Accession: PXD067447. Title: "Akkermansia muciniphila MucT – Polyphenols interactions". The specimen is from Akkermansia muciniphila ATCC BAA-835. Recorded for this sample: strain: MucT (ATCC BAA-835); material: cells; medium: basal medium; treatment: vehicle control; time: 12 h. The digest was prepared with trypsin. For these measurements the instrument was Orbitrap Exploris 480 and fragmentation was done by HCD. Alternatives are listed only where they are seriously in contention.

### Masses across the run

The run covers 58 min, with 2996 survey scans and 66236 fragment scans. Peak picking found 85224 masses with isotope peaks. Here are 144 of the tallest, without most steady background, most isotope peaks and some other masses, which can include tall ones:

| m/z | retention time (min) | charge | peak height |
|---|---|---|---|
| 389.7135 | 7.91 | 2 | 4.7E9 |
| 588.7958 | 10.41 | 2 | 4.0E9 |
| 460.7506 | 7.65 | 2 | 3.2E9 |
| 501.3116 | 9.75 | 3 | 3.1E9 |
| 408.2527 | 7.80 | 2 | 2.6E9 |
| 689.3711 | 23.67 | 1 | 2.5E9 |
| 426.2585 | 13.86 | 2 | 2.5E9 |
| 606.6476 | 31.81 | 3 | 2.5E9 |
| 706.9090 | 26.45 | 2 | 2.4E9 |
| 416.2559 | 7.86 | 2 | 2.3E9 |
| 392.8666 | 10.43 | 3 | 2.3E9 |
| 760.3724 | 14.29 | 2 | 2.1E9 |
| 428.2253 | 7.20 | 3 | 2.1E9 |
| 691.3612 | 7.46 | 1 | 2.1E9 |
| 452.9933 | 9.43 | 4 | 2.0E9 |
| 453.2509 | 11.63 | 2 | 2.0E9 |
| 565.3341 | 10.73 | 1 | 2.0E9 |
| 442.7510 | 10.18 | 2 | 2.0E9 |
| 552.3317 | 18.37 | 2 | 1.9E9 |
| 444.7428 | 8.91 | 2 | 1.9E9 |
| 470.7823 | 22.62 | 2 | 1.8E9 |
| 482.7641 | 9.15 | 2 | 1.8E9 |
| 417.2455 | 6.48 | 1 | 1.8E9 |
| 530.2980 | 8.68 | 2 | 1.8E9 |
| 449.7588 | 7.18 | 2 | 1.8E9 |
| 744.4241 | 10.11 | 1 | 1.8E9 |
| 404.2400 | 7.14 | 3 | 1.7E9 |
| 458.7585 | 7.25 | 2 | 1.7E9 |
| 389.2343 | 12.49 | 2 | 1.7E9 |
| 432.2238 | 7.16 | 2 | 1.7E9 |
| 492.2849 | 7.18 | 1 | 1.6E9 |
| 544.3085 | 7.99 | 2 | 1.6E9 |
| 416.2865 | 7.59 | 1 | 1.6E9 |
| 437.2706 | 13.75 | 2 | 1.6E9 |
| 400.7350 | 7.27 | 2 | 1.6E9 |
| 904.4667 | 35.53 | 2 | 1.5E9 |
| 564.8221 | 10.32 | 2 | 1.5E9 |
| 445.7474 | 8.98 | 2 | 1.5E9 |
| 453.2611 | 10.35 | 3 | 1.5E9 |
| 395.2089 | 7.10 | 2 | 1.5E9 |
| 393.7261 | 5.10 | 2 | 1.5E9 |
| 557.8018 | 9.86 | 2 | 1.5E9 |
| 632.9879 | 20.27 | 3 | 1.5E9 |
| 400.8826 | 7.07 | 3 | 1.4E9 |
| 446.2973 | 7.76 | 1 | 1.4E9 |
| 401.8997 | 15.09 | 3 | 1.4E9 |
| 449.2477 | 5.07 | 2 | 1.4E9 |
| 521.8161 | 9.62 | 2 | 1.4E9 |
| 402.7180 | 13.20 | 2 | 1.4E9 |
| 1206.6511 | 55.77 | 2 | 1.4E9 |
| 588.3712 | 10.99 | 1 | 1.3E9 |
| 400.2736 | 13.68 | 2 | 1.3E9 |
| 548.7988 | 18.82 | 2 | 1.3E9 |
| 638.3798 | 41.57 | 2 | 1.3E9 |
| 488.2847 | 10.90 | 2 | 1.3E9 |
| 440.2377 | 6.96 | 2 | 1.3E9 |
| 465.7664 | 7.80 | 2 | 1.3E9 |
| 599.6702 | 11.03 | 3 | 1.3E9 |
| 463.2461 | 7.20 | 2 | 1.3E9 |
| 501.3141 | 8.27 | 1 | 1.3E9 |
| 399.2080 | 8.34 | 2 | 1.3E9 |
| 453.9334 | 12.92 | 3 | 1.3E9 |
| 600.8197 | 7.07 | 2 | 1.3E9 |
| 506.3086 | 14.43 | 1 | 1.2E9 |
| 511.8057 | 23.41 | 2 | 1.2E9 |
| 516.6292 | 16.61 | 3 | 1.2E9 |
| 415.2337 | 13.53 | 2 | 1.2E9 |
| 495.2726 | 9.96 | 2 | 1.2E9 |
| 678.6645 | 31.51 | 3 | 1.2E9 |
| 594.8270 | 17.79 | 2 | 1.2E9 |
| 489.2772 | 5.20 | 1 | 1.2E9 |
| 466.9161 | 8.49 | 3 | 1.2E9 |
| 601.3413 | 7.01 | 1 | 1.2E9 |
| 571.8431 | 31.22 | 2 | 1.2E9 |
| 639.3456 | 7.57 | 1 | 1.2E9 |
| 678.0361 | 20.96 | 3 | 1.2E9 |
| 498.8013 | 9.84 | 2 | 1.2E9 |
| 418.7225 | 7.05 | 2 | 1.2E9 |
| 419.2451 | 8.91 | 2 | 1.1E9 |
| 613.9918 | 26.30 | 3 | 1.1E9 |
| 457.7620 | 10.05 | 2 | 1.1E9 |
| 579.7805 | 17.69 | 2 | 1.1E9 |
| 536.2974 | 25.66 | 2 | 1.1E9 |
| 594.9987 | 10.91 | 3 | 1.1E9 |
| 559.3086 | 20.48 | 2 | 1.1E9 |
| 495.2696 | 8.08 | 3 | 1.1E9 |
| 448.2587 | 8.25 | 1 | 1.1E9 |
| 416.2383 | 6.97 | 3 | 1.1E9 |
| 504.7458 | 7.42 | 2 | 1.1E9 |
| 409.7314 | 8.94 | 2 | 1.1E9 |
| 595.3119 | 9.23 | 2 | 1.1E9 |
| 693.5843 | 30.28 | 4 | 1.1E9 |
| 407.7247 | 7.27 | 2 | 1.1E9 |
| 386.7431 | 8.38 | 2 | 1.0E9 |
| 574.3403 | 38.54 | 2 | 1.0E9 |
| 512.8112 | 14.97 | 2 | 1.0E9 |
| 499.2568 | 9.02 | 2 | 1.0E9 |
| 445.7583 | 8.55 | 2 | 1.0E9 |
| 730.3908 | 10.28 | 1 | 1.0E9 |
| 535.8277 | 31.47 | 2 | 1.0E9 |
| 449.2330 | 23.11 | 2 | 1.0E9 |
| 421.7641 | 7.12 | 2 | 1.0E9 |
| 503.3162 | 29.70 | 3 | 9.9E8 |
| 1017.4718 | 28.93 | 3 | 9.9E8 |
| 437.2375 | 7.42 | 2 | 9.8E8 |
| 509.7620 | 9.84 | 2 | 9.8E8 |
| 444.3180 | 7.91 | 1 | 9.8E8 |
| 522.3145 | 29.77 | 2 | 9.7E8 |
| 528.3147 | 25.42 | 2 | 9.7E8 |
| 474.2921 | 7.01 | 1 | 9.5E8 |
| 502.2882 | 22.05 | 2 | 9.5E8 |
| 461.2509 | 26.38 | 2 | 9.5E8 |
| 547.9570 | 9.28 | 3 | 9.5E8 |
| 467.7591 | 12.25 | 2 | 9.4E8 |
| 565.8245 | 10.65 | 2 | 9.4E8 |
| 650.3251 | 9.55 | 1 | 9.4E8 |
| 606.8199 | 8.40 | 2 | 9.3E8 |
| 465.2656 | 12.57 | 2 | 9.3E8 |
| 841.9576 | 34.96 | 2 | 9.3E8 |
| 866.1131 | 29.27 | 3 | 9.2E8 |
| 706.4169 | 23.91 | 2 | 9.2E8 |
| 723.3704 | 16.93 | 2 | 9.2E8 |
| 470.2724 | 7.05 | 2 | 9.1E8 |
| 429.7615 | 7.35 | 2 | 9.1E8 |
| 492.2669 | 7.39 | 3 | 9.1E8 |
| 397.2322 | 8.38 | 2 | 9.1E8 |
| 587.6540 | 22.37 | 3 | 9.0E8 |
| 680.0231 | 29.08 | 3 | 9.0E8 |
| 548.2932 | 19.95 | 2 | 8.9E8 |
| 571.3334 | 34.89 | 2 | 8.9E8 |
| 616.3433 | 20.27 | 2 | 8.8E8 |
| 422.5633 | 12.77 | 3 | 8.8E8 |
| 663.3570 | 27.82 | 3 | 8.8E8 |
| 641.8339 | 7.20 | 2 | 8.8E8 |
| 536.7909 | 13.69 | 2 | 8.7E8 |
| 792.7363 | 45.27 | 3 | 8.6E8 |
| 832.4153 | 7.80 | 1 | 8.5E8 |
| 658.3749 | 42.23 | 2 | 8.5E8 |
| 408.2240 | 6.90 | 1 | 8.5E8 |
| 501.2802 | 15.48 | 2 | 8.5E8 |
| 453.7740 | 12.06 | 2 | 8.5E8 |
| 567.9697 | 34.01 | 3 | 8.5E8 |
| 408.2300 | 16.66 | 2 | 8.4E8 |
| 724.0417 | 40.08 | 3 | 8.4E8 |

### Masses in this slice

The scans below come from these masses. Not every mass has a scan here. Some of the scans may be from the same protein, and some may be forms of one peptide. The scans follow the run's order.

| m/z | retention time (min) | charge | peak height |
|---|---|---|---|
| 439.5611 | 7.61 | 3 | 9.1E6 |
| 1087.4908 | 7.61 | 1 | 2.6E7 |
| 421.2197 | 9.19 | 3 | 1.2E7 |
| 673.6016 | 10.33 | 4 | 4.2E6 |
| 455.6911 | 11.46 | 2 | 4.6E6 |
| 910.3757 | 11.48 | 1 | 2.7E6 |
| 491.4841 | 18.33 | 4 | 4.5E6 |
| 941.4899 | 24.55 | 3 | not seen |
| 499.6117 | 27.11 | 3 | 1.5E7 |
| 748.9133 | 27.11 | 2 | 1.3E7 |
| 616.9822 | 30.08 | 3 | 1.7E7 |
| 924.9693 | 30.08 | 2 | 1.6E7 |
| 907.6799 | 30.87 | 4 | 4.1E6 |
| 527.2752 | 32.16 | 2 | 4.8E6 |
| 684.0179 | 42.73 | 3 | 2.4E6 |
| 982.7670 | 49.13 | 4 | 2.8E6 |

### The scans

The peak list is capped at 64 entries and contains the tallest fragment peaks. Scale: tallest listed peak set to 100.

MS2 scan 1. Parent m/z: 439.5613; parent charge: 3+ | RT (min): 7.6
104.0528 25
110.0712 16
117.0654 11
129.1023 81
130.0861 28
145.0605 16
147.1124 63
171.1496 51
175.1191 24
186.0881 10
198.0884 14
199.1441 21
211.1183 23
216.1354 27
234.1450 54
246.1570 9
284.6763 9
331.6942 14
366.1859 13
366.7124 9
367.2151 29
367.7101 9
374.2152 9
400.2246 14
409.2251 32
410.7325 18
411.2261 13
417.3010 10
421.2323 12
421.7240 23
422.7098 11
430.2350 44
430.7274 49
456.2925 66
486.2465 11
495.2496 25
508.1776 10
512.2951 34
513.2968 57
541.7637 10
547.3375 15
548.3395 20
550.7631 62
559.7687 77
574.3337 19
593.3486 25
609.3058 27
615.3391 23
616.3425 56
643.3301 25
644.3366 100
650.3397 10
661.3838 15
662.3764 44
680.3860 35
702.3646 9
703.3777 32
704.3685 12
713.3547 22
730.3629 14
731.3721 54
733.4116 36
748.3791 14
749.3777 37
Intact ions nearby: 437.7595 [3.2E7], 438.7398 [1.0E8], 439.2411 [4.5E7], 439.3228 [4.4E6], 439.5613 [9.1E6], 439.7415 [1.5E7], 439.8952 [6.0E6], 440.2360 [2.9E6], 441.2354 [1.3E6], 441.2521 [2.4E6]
Labelled peaks: 175.1191 [y1] | 246.1570 [y2] | 456.2925 [y4] | 593.3486 [y5] | 680.3860 [y6] | 409.2251 [y7^2+] | 495.2496 [y9^2+] | 559.7687 [y10^2+] | 609.3058 [y11^2+] | 199.1441 [b2] | 662.3764 [y6-H2O] | 331.6942 [y6-H2O^2+] | 486.2465 [y9-H2O^2+] | 550.7631 [y10-H2O^2+] | 171.1496 [a2] | 110.0712 [imm(H)]
Match: VVEGDHSHPIAR (99%)
Protein: Beta-glucanase (Amuc_0697, B2UPZ9)

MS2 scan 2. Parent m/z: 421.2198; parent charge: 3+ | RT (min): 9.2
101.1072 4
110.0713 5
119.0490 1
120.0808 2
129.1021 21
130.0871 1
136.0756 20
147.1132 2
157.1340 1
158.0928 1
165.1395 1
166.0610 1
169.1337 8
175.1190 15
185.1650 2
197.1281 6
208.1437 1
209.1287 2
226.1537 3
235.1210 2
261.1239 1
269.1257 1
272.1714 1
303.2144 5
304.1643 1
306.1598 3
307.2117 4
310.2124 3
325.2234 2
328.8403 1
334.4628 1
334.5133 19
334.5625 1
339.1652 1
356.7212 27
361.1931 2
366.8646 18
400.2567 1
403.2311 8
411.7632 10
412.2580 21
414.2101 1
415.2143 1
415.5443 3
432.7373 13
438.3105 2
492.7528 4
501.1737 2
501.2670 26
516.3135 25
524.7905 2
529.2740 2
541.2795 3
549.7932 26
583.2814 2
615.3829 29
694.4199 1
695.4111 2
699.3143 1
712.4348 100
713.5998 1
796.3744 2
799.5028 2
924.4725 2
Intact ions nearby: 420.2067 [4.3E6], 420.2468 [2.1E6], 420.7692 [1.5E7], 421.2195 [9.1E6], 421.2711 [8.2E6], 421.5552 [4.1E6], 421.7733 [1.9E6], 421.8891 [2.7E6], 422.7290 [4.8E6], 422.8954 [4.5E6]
Labelled peaks: 175.1190 [y1] | 303.2144 [y2] | 432.7373 [y6^2+] | 501.2670 [y7^2+] | 334.5133 [y7^3+] | 549.7932 [y8^2+] | 366.8646 [y8^3+] | 261.1239 [b2] | 158.0928 [y1-NH3] | 492.7528 [y7-NH3^2+] | 541.2795 [y8-NH3^2+] | 415.2143 [precursor-H2O^3+] | 415.5443 [precursor-NH3^3+] | 796.3744 [PHFREE internal] | 101.1072 [imm(K)] | 110.0713 [imm(H)] | 120.0808 [imm(F)] | 136.0756 [imm(Y)]
Match: YPHFREEKR (98%)
Protein: Glycosyl transferase family 11 (Amuc_0942, B2UQN9)
Apparently also in the isolation window: KPVLVER/2 at m/z 420.77, with 226.1537 [b2] | 325.2234 [b3] | 403.2311 [y3] | 438.3105 [b4] | 516.3135 [y4] | 615.3829 [y5] | 712.4348 [y6]

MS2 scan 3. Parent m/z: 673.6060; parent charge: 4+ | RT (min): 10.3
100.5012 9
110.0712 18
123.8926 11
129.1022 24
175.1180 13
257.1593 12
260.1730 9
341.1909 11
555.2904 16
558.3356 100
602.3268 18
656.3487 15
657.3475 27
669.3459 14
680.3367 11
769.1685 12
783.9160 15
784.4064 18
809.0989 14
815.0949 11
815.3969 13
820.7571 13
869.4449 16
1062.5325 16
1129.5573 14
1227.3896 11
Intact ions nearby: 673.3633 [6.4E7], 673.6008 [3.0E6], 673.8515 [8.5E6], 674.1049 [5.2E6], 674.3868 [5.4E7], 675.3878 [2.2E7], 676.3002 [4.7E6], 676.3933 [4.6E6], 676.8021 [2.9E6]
Labelled peaks: none made
Match: no peptide assigned

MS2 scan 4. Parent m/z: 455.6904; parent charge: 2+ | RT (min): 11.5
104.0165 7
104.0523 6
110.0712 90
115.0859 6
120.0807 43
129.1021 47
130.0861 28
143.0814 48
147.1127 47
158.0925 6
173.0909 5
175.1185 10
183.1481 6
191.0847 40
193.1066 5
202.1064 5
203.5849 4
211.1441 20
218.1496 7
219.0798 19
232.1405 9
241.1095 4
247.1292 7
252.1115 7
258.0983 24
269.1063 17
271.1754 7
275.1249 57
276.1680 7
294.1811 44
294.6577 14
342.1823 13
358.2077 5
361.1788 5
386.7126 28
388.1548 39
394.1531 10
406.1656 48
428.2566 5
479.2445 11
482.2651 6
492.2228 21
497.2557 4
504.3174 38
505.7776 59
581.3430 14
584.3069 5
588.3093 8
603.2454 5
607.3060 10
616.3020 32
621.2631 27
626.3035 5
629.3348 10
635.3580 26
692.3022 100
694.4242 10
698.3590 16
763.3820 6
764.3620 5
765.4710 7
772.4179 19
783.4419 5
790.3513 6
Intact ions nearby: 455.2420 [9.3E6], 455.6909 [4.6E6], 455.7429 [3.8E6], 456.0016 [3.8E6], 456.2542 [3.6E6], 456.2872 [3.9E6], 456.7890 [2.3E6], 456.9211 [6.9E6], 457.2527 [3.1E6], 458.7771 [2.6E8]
Labelled peaks: 175.1185 [y1] | 232.1405 [y2] | 361.1788 [y3] | 492.2228 [y4] | 621.2631 [y5] | 692.3022 [y6] | 219.0798 [b2] | 158.0925 [y1-NH3] | 191.0847 [a2] | 104.0523 [imm(M)]
Match: SMAEMEGR (99%)
Protein: Glycosyl transferase family 11 (Amuc_0942, B2UQN9)
Apparently also in the isolation window: HHMPIFK/2 at m/z 455.24, with 147.1127 [y1] | 275.1249 [b2] | 294.1811 [y2] | 406.1656 [b3] | 504.3174 [y4] | 616.3020 [b5] | 635.3580 [y5] | 772.4179 [y6]

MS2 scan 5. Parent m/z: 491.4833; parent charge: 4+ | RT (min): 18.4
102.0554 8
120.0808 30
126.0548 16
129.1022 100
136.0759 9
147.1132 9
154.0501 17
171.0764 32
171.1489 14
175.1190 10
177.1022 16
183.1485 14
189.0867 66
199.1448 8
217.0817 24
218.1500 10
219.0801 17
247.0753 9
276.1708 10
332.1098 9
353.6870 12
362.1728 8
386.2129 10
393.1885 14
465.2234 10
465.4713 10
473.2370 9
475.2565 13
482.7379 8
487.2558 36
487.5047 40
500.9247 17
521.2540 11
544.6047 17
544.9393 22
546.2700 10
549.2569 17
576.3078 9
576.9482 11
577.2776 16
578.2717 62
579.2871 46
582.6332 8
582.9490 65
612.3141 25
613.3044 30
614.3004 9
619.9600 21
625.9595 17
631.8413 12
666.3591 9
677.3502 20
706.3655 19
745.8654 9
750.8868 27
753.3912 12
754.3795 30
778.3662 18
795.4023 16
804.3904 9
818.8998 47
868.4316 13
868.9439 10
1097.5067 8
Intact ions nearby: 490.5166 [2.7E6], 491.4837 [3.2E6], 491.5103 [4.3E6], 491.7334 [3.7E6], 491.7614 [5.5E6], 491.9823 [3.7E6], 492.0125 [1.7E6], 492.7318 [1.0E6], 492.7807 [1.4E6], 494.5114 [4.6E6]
Labelled peaks: 175.1190 [y1] | 393.1885 [y3] | 521.2540 [y4] | 578.2717 [y5] | 706.3655 [y6] | 353.6870 [y6^2+] | 1097.5067 [y9] | 549.2569 [y9^2+] | 613.3044 [y10^2+] | 677.3502 [y11^2+] | 750.8868 [y12^2+] | 500.9247 [y12^3+] | 544.6047 [y13^3+] | 582.9490 [y14^3+] | 625.9595 [y15^3+] | 217.0817 [b2] | 332.1098 [b3] | 482.7379 [y8-H2O^2+] | 189.0867 [a2] | 102.0554 [imm(E)] | 120.0808 [imm(F)] | 544.9393 [y13^3+ M+1]
Match: SEDMFKKDFEKGQMSR (99%)
Protein: Beta-glucanase (Amuc_0697, B2UPZ9)

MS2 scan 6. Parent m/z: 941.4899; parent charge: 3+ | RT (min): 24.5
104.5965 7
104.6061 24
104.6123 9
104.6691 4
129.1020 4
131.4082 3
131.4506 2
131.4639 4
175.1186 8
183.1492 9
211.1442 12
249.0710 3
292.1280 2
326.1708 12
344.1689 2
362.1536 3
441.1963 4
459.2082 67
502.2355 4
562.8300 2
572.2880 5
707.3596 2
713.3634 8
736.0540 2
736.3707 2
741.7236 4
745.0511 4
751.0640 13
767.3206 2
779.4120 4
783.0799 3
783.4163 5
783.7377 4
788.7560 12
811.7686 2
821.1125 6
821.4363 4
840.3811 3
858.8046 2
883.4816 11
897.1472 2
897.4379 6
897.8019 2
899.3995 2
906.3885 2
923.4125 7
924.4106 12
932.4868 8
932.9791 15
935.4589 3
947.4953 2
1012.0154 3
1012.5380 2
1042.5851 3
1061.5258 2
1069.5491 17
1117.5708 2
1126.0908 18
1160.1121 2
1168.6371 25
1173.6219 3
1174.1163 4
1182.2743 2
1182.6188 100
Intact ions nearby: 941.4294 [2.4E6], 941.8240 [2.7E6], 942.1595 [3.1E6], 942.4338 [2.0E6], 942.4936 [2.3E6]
Labelled peaks: 249.0710 [y2] | 362.1536 [y3] | 459.2082 [y4] | 572.2880 [y5] | 562.8300 [b9^2+] | 883.4816 [b15^2+] | 947.4953 [b16^2+] | 1012.0154 [b17^2+] | 1069.5491 [b18^2+] | 1126.0908 [b19^2+] | 1182.6188 [b20^2+] | 441.1963 [y4-H2O] | 1061.5258 [y18-NH3^2+] | 1117.5708 [b19-NH3^2+] | 1173.6219 [b20-H2O^2+] | 1174.1163 [b20-NH3^2+] | 183.1492 [LP-CO internal] | 211.1442 [LP internal] | 326.1708 [PLD internal]
Match: AKLEEIRQRPETKADQEDLLPLDD (90%)
Protein: Sulfatase (Amuc_0121, B2ULS2)

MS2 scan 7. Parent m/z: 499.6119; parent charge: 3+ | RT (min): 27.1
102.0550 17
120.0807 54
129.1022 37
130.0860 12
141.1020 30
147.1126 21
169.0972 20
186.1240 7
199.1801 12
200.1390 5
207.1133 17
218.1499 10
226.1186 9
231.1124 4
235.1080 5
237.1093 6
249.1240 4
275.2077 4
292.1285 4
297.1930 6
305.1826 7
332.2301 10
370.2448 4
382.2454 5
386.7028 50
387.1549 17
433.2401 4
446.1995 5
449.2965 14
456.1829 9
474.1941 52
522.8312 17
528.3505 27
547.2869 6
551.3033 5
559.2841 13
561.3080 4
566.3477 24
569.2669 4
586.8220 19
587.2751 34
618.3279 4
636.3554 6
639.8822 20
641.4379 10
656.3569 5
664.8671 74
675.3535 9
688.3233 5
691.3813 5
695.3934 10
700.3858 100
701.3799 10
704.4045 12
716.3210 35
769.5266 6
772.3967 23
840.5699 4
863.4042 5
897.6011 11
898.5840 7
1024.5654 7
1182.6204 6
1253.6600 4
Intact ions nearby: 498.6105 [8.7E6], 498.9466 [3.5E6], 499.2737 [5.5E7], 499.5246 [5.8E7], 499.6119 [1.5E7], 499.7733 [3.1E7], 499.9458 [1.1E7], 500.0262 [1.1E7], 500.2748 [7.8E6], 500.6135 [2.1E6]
Labelled peaks: 147.1126 [y1] | 218.1499 [y2] | 305.1826 [y3] | 433.2401 [y5] | 547.2869 [y6] | 551.3033 [y11^2+] | 586.8220 [y12^2+] | 636.3554 [y13^2+] | 664.8671 [y14^2+] | 700.3858 [y15^2+] | 169.0972 [b2] | 226.1186 [b3] | 561.3080 [b12^2+] | 129.1022 [y1-H2O] | 130.0860 [y1-NH3] | 200.1390 [y2-H2O] | 656.3569 [y14-NH3^2+] | 691.3813 [y15-H2O^2+] | 141.1020 [a2]
Match: PAGVAIRDGINGASAK (99%)
Protein: Sulfatase (Amuc_0121, B2ULS2)

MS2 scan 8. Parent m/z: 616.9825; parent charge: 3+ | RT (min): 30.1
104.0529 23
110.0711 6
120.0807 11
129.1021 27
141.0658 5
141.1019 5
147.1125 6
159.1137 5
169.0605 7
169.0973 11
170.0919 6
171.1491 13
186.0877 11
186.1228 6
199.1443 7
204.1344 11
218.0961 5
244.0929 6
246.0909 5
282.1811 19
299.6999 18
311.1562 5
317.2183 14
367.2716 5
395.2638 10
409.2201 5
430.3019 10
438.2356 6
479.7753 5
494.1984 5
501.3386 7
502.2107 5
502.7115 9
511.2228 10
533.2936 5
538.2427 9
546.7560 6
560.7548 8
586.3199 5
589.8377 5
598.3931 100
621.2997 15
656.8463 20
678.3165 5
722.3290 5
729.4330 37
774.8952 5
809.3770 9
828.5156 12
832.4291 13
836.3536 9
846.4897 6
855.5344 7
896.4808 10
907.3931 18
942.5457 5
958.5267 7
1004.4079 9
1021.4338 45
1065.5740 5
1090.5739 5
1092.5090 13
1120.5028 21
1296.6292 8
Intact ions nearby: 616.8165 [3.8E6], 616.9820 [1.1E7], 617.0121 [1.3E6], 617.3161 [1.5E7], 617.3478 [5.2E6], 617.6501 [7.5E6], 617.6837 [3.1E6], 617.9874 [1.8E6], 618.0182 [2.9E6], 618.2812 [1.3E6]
Labelled peaks: 147.1125 [y1] | 204.1344 [y2] | 317.2183 [y3] | 159.1137 [y3^2+] | 430.3019 [y4] | 501.3386 [y5] | 598.3931 [y6] | 299.6999 [y6^2+] | 729.4330 [y7] | 942.5457 [y9] | 832.4291 [y15^2+] | 186.0877 [b2] | 907.3931 [b8] | 1021.4338 [b9] | 511.2228 [b9^2+] | 1120.5028 [b10] | 560.7548 [b10^2+] | 129.1021 [y1-H2O] | 186.1228 [y2-H2O] | 169.0605 [b2-NH3] | 1004.4079 [b9-NH3] | 502.2107 [b9-H2O^2+] | 502.7115 [b9-NH3^2+] | 1092.5090 [a10] | 141.1019 [PA-CO internal] | 169.0973 [PA internal] | 244.0929 [EN internal] | 282.1811 [PAL internal] | 395.2638 [PALL internal] | 104.0529 [imm(M)] | 120.0807 [imm(F)]
Match: ANSFRDSENVMPALLGK (99%)
Protein: Sulfatase (Amuc_0121, B2ULS2)
Apparently also in the isolation window: VVLLKPSFGVSTPDAYR/3 at m/z 617.01, with 199.1443 [b2] | 409.2201 [y3] | 621.2997 [y5] | 809.3770 [y7] | 1296.6292 [y12]

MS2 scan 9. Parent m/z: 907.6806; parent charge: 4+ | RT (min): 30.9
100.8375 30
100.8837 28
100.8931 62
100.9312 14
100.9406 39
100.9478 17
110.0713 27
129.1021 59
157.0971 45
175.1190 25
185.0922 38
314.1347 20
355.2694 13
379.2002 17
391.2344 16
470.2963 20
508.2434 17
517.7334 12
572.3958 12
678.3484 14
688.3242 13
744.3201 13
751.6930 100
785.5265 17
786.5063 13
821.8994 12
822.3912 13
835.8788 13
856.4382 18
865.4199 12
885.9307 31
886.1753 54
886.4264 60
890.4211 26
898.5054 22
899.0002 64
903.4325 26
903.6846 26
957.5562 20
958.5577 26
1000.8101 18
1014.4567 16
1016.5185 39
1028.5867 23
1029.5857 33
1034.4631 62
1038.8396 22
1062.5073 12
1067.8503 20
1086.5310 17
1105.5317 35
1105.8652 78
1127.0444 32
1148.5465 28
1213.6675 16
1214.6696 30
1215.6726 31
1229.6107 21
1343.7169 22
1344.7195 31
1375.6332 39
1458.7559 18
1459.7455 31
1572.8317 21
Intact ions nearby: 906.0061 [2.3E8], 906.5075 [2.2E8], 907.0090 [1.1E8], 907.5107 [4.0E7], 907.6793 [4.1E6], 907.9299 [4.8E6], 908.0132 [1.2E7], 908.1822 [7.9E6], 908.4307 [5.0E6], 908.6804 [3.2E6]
Labelled peaks: 822.3912 [y6] | 1034.4631 [y8] | 517.7334 [y8^2+] | 835.8788 [y14^2+] | 1014.4567 [y17^2+] | 1127.0444 [y19^2+] | 751.6930 [y19^3+] | 1000.8101 [y25^3+] | 1086.5310 [y28^3+] | 1105.5317 [y29^3+] | 1148.5465 [y30^3+] | 185.0922 [b2] | 314.1347 [b3] | 1375.6332 [b13] | 688.3242 [b13^2+] | 865.4199 [b16^2+] | 129.1021 [y1-H2O] | 157.0971 [a2] | 903.4325 [precursor-NH3^4+] | 110.0713 [imm(H)] | 903.6846 [precursor-NH3^4+ M+1] | 1105.8652 [y29^3+ M+1]
Match: SPEGGSLFDLEKDPKELDNVASQHPDIC[Propionamide]EQMK (35%); else something else (65%)
Protein: Sulfatase (Amuc_0121, B2ULS2), if the peptide is right

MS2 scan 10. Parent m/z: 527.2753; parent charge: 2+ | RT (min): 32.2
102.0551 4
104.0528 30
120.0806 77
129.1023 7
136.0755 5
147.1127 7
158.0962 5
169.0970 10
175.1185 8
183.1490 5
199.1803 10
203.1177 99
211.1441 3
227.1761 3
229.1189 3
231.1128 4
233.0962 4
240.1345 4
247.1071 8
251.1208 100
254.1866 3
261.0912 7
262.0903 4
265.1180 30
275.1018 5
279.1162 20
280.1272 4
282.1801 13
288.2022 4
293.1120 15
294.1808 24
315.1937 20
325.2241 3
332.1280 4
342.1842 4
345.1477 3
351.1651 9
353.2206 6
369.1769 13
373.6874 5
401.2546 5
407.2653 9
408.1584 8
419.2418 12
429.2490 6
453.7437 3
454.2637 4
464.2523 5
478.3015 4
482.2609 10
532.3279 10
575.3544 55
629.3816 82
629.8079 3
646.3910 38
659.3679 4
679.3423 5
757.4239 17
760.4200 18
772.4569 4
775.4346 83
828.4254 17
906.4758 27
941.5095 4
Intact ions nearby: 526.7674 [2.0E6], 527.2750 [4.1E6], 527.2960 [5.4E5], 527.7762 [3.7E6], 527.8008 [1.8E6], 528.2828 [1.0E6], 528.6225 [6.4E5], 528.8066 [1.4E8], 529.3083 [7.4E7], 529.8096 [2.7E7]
Labelled peaks: 147.1127 [y1] | 294.1808 [y2] | 407.2653 [y3] | 478.3015 [y4] | 575.3544 [y5] | 646.3910 [y6] | 775.4346 [y7] | 906.4758 [y8] | 453.7437 [y8^2+] | 279.1162 [b2] | 408.1584 [b3] | 129.1023 [y1-H2O] | 757.4239 [y7-H2O] | 251.1208 [a2] | 169.0970 [AP internal] | 233.0962 [ME-CO internal] | 240.1345 [APA internal] | 261.0912 [ME internal] | 282.1801 [PAI internal] | 332.1280 [MEA internal] | 353.2206 [APAI internal] | 369.1769 [EAPA internal] | 429.2490 [PAIF internal] | 102.0551 [imm(E)] | 104.0528 [imm(M)] | 120.0806 [imm(F)]
Match: FMEAPAIFK (99%)
Protein: Beta-glucanase (Amuc_0697, B2UPZ9)

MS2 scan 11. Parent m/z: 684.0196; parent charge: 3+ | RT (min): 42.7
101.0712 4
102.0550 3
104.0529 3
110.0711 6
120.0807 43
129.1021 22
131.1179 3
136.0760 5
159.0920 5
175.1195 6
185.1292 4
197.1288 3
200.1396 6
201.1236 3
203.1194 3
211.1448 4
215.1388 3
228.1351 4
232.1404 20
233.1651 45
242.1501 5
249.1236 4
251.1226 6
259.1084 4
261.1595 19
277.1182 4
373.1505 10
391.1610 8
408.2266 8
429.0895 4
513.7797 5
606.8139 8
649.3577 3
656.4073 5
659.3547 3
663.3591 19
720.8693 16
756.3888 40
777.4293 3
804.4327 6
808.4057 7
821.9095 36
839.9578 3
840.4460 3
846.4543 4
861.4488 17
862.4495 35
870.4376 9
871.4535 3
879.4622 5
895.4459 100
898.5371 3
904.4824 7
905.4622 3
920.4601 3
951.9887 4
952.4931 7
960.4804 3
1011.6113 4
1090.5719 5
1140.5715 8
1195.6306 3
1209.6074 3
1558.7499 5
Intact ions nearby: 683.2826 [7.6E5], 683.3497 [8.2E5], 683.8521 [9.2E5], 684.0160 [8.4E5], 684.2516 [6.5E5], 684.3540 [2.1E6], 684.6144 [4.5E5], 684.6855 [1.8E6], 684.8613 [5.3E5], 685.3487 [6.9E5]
Labelled peaks: 175.1195 [y1] | 232.1404 [y2] | 870.4376 [y8] | 513.7797 [y9^2+] | 606.8139 [y10^2+] | 663.3591 [y11^2+] | 720.8693 [y12^2+] | 756.3888 [y13^2+] | 821.9095 [y14^2+] | 895.4459 [y15^2+] | 951.9887 [y16^2+] | 261.1595 [b2] | 408.2266 [b3] | 233.1651 [a2] | 185.1292 [AI internal] | 101.0712 [imm(Q)] | 104.0529 [imm(M)] | 120.0807 [imm(F)] | 159.0920 [imm(W)] | 952.4931 [y16^2+ M+1]
Match: FIFMADIWRPQNAIDGR (99%)
Protein: Beta-glucanase (Amuc_0697, B2UPZ9)

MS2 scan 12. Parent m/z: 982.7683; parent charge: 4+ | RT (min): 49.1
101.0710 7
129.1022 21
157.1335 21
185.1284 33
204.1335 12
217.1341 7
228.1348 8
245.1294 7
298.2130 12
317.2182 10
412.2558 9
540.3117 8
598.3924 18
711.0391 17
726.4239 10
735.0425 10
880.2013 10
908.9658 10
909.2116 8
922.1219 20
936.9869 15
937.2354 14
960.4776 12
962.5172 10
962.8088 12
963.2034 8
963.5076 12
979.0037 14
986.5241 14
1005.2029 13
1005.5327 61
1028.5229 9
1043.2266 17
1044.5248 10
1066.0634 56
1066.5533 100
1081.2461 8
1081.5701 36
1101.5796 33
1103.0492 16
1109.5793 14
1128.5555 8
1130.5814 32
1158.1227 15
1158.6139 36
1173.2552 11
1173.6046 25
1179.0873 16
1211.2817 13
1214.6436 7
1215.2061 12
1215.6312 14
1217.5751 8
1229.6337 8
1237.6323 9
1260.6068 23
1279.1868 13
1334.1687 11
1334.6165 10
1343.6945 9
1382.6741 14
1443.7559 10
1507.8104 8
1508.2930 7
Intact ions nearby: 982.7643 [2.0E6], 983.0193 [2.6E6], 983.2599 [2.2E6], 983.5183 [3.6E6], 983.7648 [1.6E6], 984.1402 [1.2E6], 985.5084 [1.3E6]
Relative to scan 8, the neutral mass is about 2079.12 Da heavier. Recurring here: that scan's y2, y3 and y6.
Labelled peaks: 204.1335 [y2] | 317.2182 [y3] | 598.3924 [y6] | 1158.6139 [y11] | 1066.0634 [y20^2+] | 711.0391 [y20^3+] | 1101.5796 [y21^2+] | 1158.1227 [y22^2+] | 1214.6436 [y23^2+] | 962.5172 [y27^3+] | 1005.2029 [y29^3+] | 1081.2461 [y31^3+] | 185.1284 [b2] | 298.2130 [b3] | 412.2558 [b4] | 540.3117 [b5] | 129.1022 [y1-H2O] | 1066.5533 [b11-CH4SO] | 157.1335 [a2] | 101.0710 [imm(Q)]
Match: ALLNQM[Oxidation]DLGASLEQLLAPGKANSFRDSENVMPALLGK (90%)
Protein: Sulfatase (Amuc_0121, B2ULS2)

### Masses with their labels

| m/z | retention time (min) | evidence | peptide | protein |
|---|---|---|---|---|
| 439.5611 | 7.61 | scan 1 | VVEGDHSHPIAR | Beta-glucanase (B2UPZ9) |
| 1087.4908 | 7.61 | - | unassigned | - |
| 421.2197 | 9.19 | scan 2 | YPHFREEKR | Glycosyl transferase family 11 (B2UQN9) |
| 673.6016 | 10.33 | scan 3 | unassigned | - |
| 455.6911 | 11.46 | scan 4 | SMAEMEGR | Glycosyl transferase family 11 (B2UQN9) |
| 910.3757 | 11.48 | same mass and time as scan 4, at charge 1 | SMAEMEGR | Glycosyl transferase family 11 (B2UQN9) |
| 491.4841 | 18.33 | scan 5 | SEDMFKKDFEKGQMSR | Beta-glucanase (B2UPZ9) |
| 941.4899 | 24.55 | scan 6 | AKLEEIRQRPETKADQEDLLPLDD | Sulfatase (B2ULS2) |
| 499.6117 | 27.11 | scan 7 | PAGVAIRDGINGASAK | Sulfatase (B2ULS2) |
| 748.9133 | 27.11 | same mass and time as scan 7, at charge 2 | PAGVAIRDGINGASAK | Sulfatase (B2ULS2) |
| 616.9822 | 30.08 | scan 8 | ANSFRDSENVMPALLGK | Sulfatase (B2ULS2) |
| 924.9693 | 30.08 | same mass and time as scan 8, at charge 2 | ANSFRDSENVMPALLGK | Sulfatase (B2ULS2) |
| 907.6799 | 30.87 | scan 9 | SPEGGSLFDLEKDPKELDNVASQHPDIC[Propionamide]EQMK (only a guess) | Sulfatase (B2ULS2), if the peptide is right |
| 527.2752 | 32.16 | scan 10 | FMEAPAIFK | Beta-glucanase (B2UPZ9) |
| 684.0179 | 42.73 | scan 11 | FIFMADIWRPQNAIDGR | Beta-glucanase (B2UPZ9) |
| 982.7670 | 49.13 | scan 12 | ALLNQM[Oxidation]DLGASLEQLLAPGKANSFRDSENVMPALLGK | Sulfatase (B2ULS2) |

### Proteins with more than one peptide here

- Scans 1, 5, 10 and 11: 4 peptides of Beta-glucanase (Amuc_0697, B2UPZ9). These scans cover residues 100-111, 203-218, 266-274 and 339-355 of its 381 residues.
- Scans 2 and 4: 2 peptides of Glycosyl transferase family 11 (Amuc_0942, B2UQN9). These scans cover residues 80-88 and 175-182 of its 290 residues.
- Scans 6, 7, 8 and 12: 4 peptides of Sulfatase (Amuc_0121, B2ULS2). These scans cover residues 388-424, 452-467 and 503-526 of its 526 residues. Scan 9 may belong here too.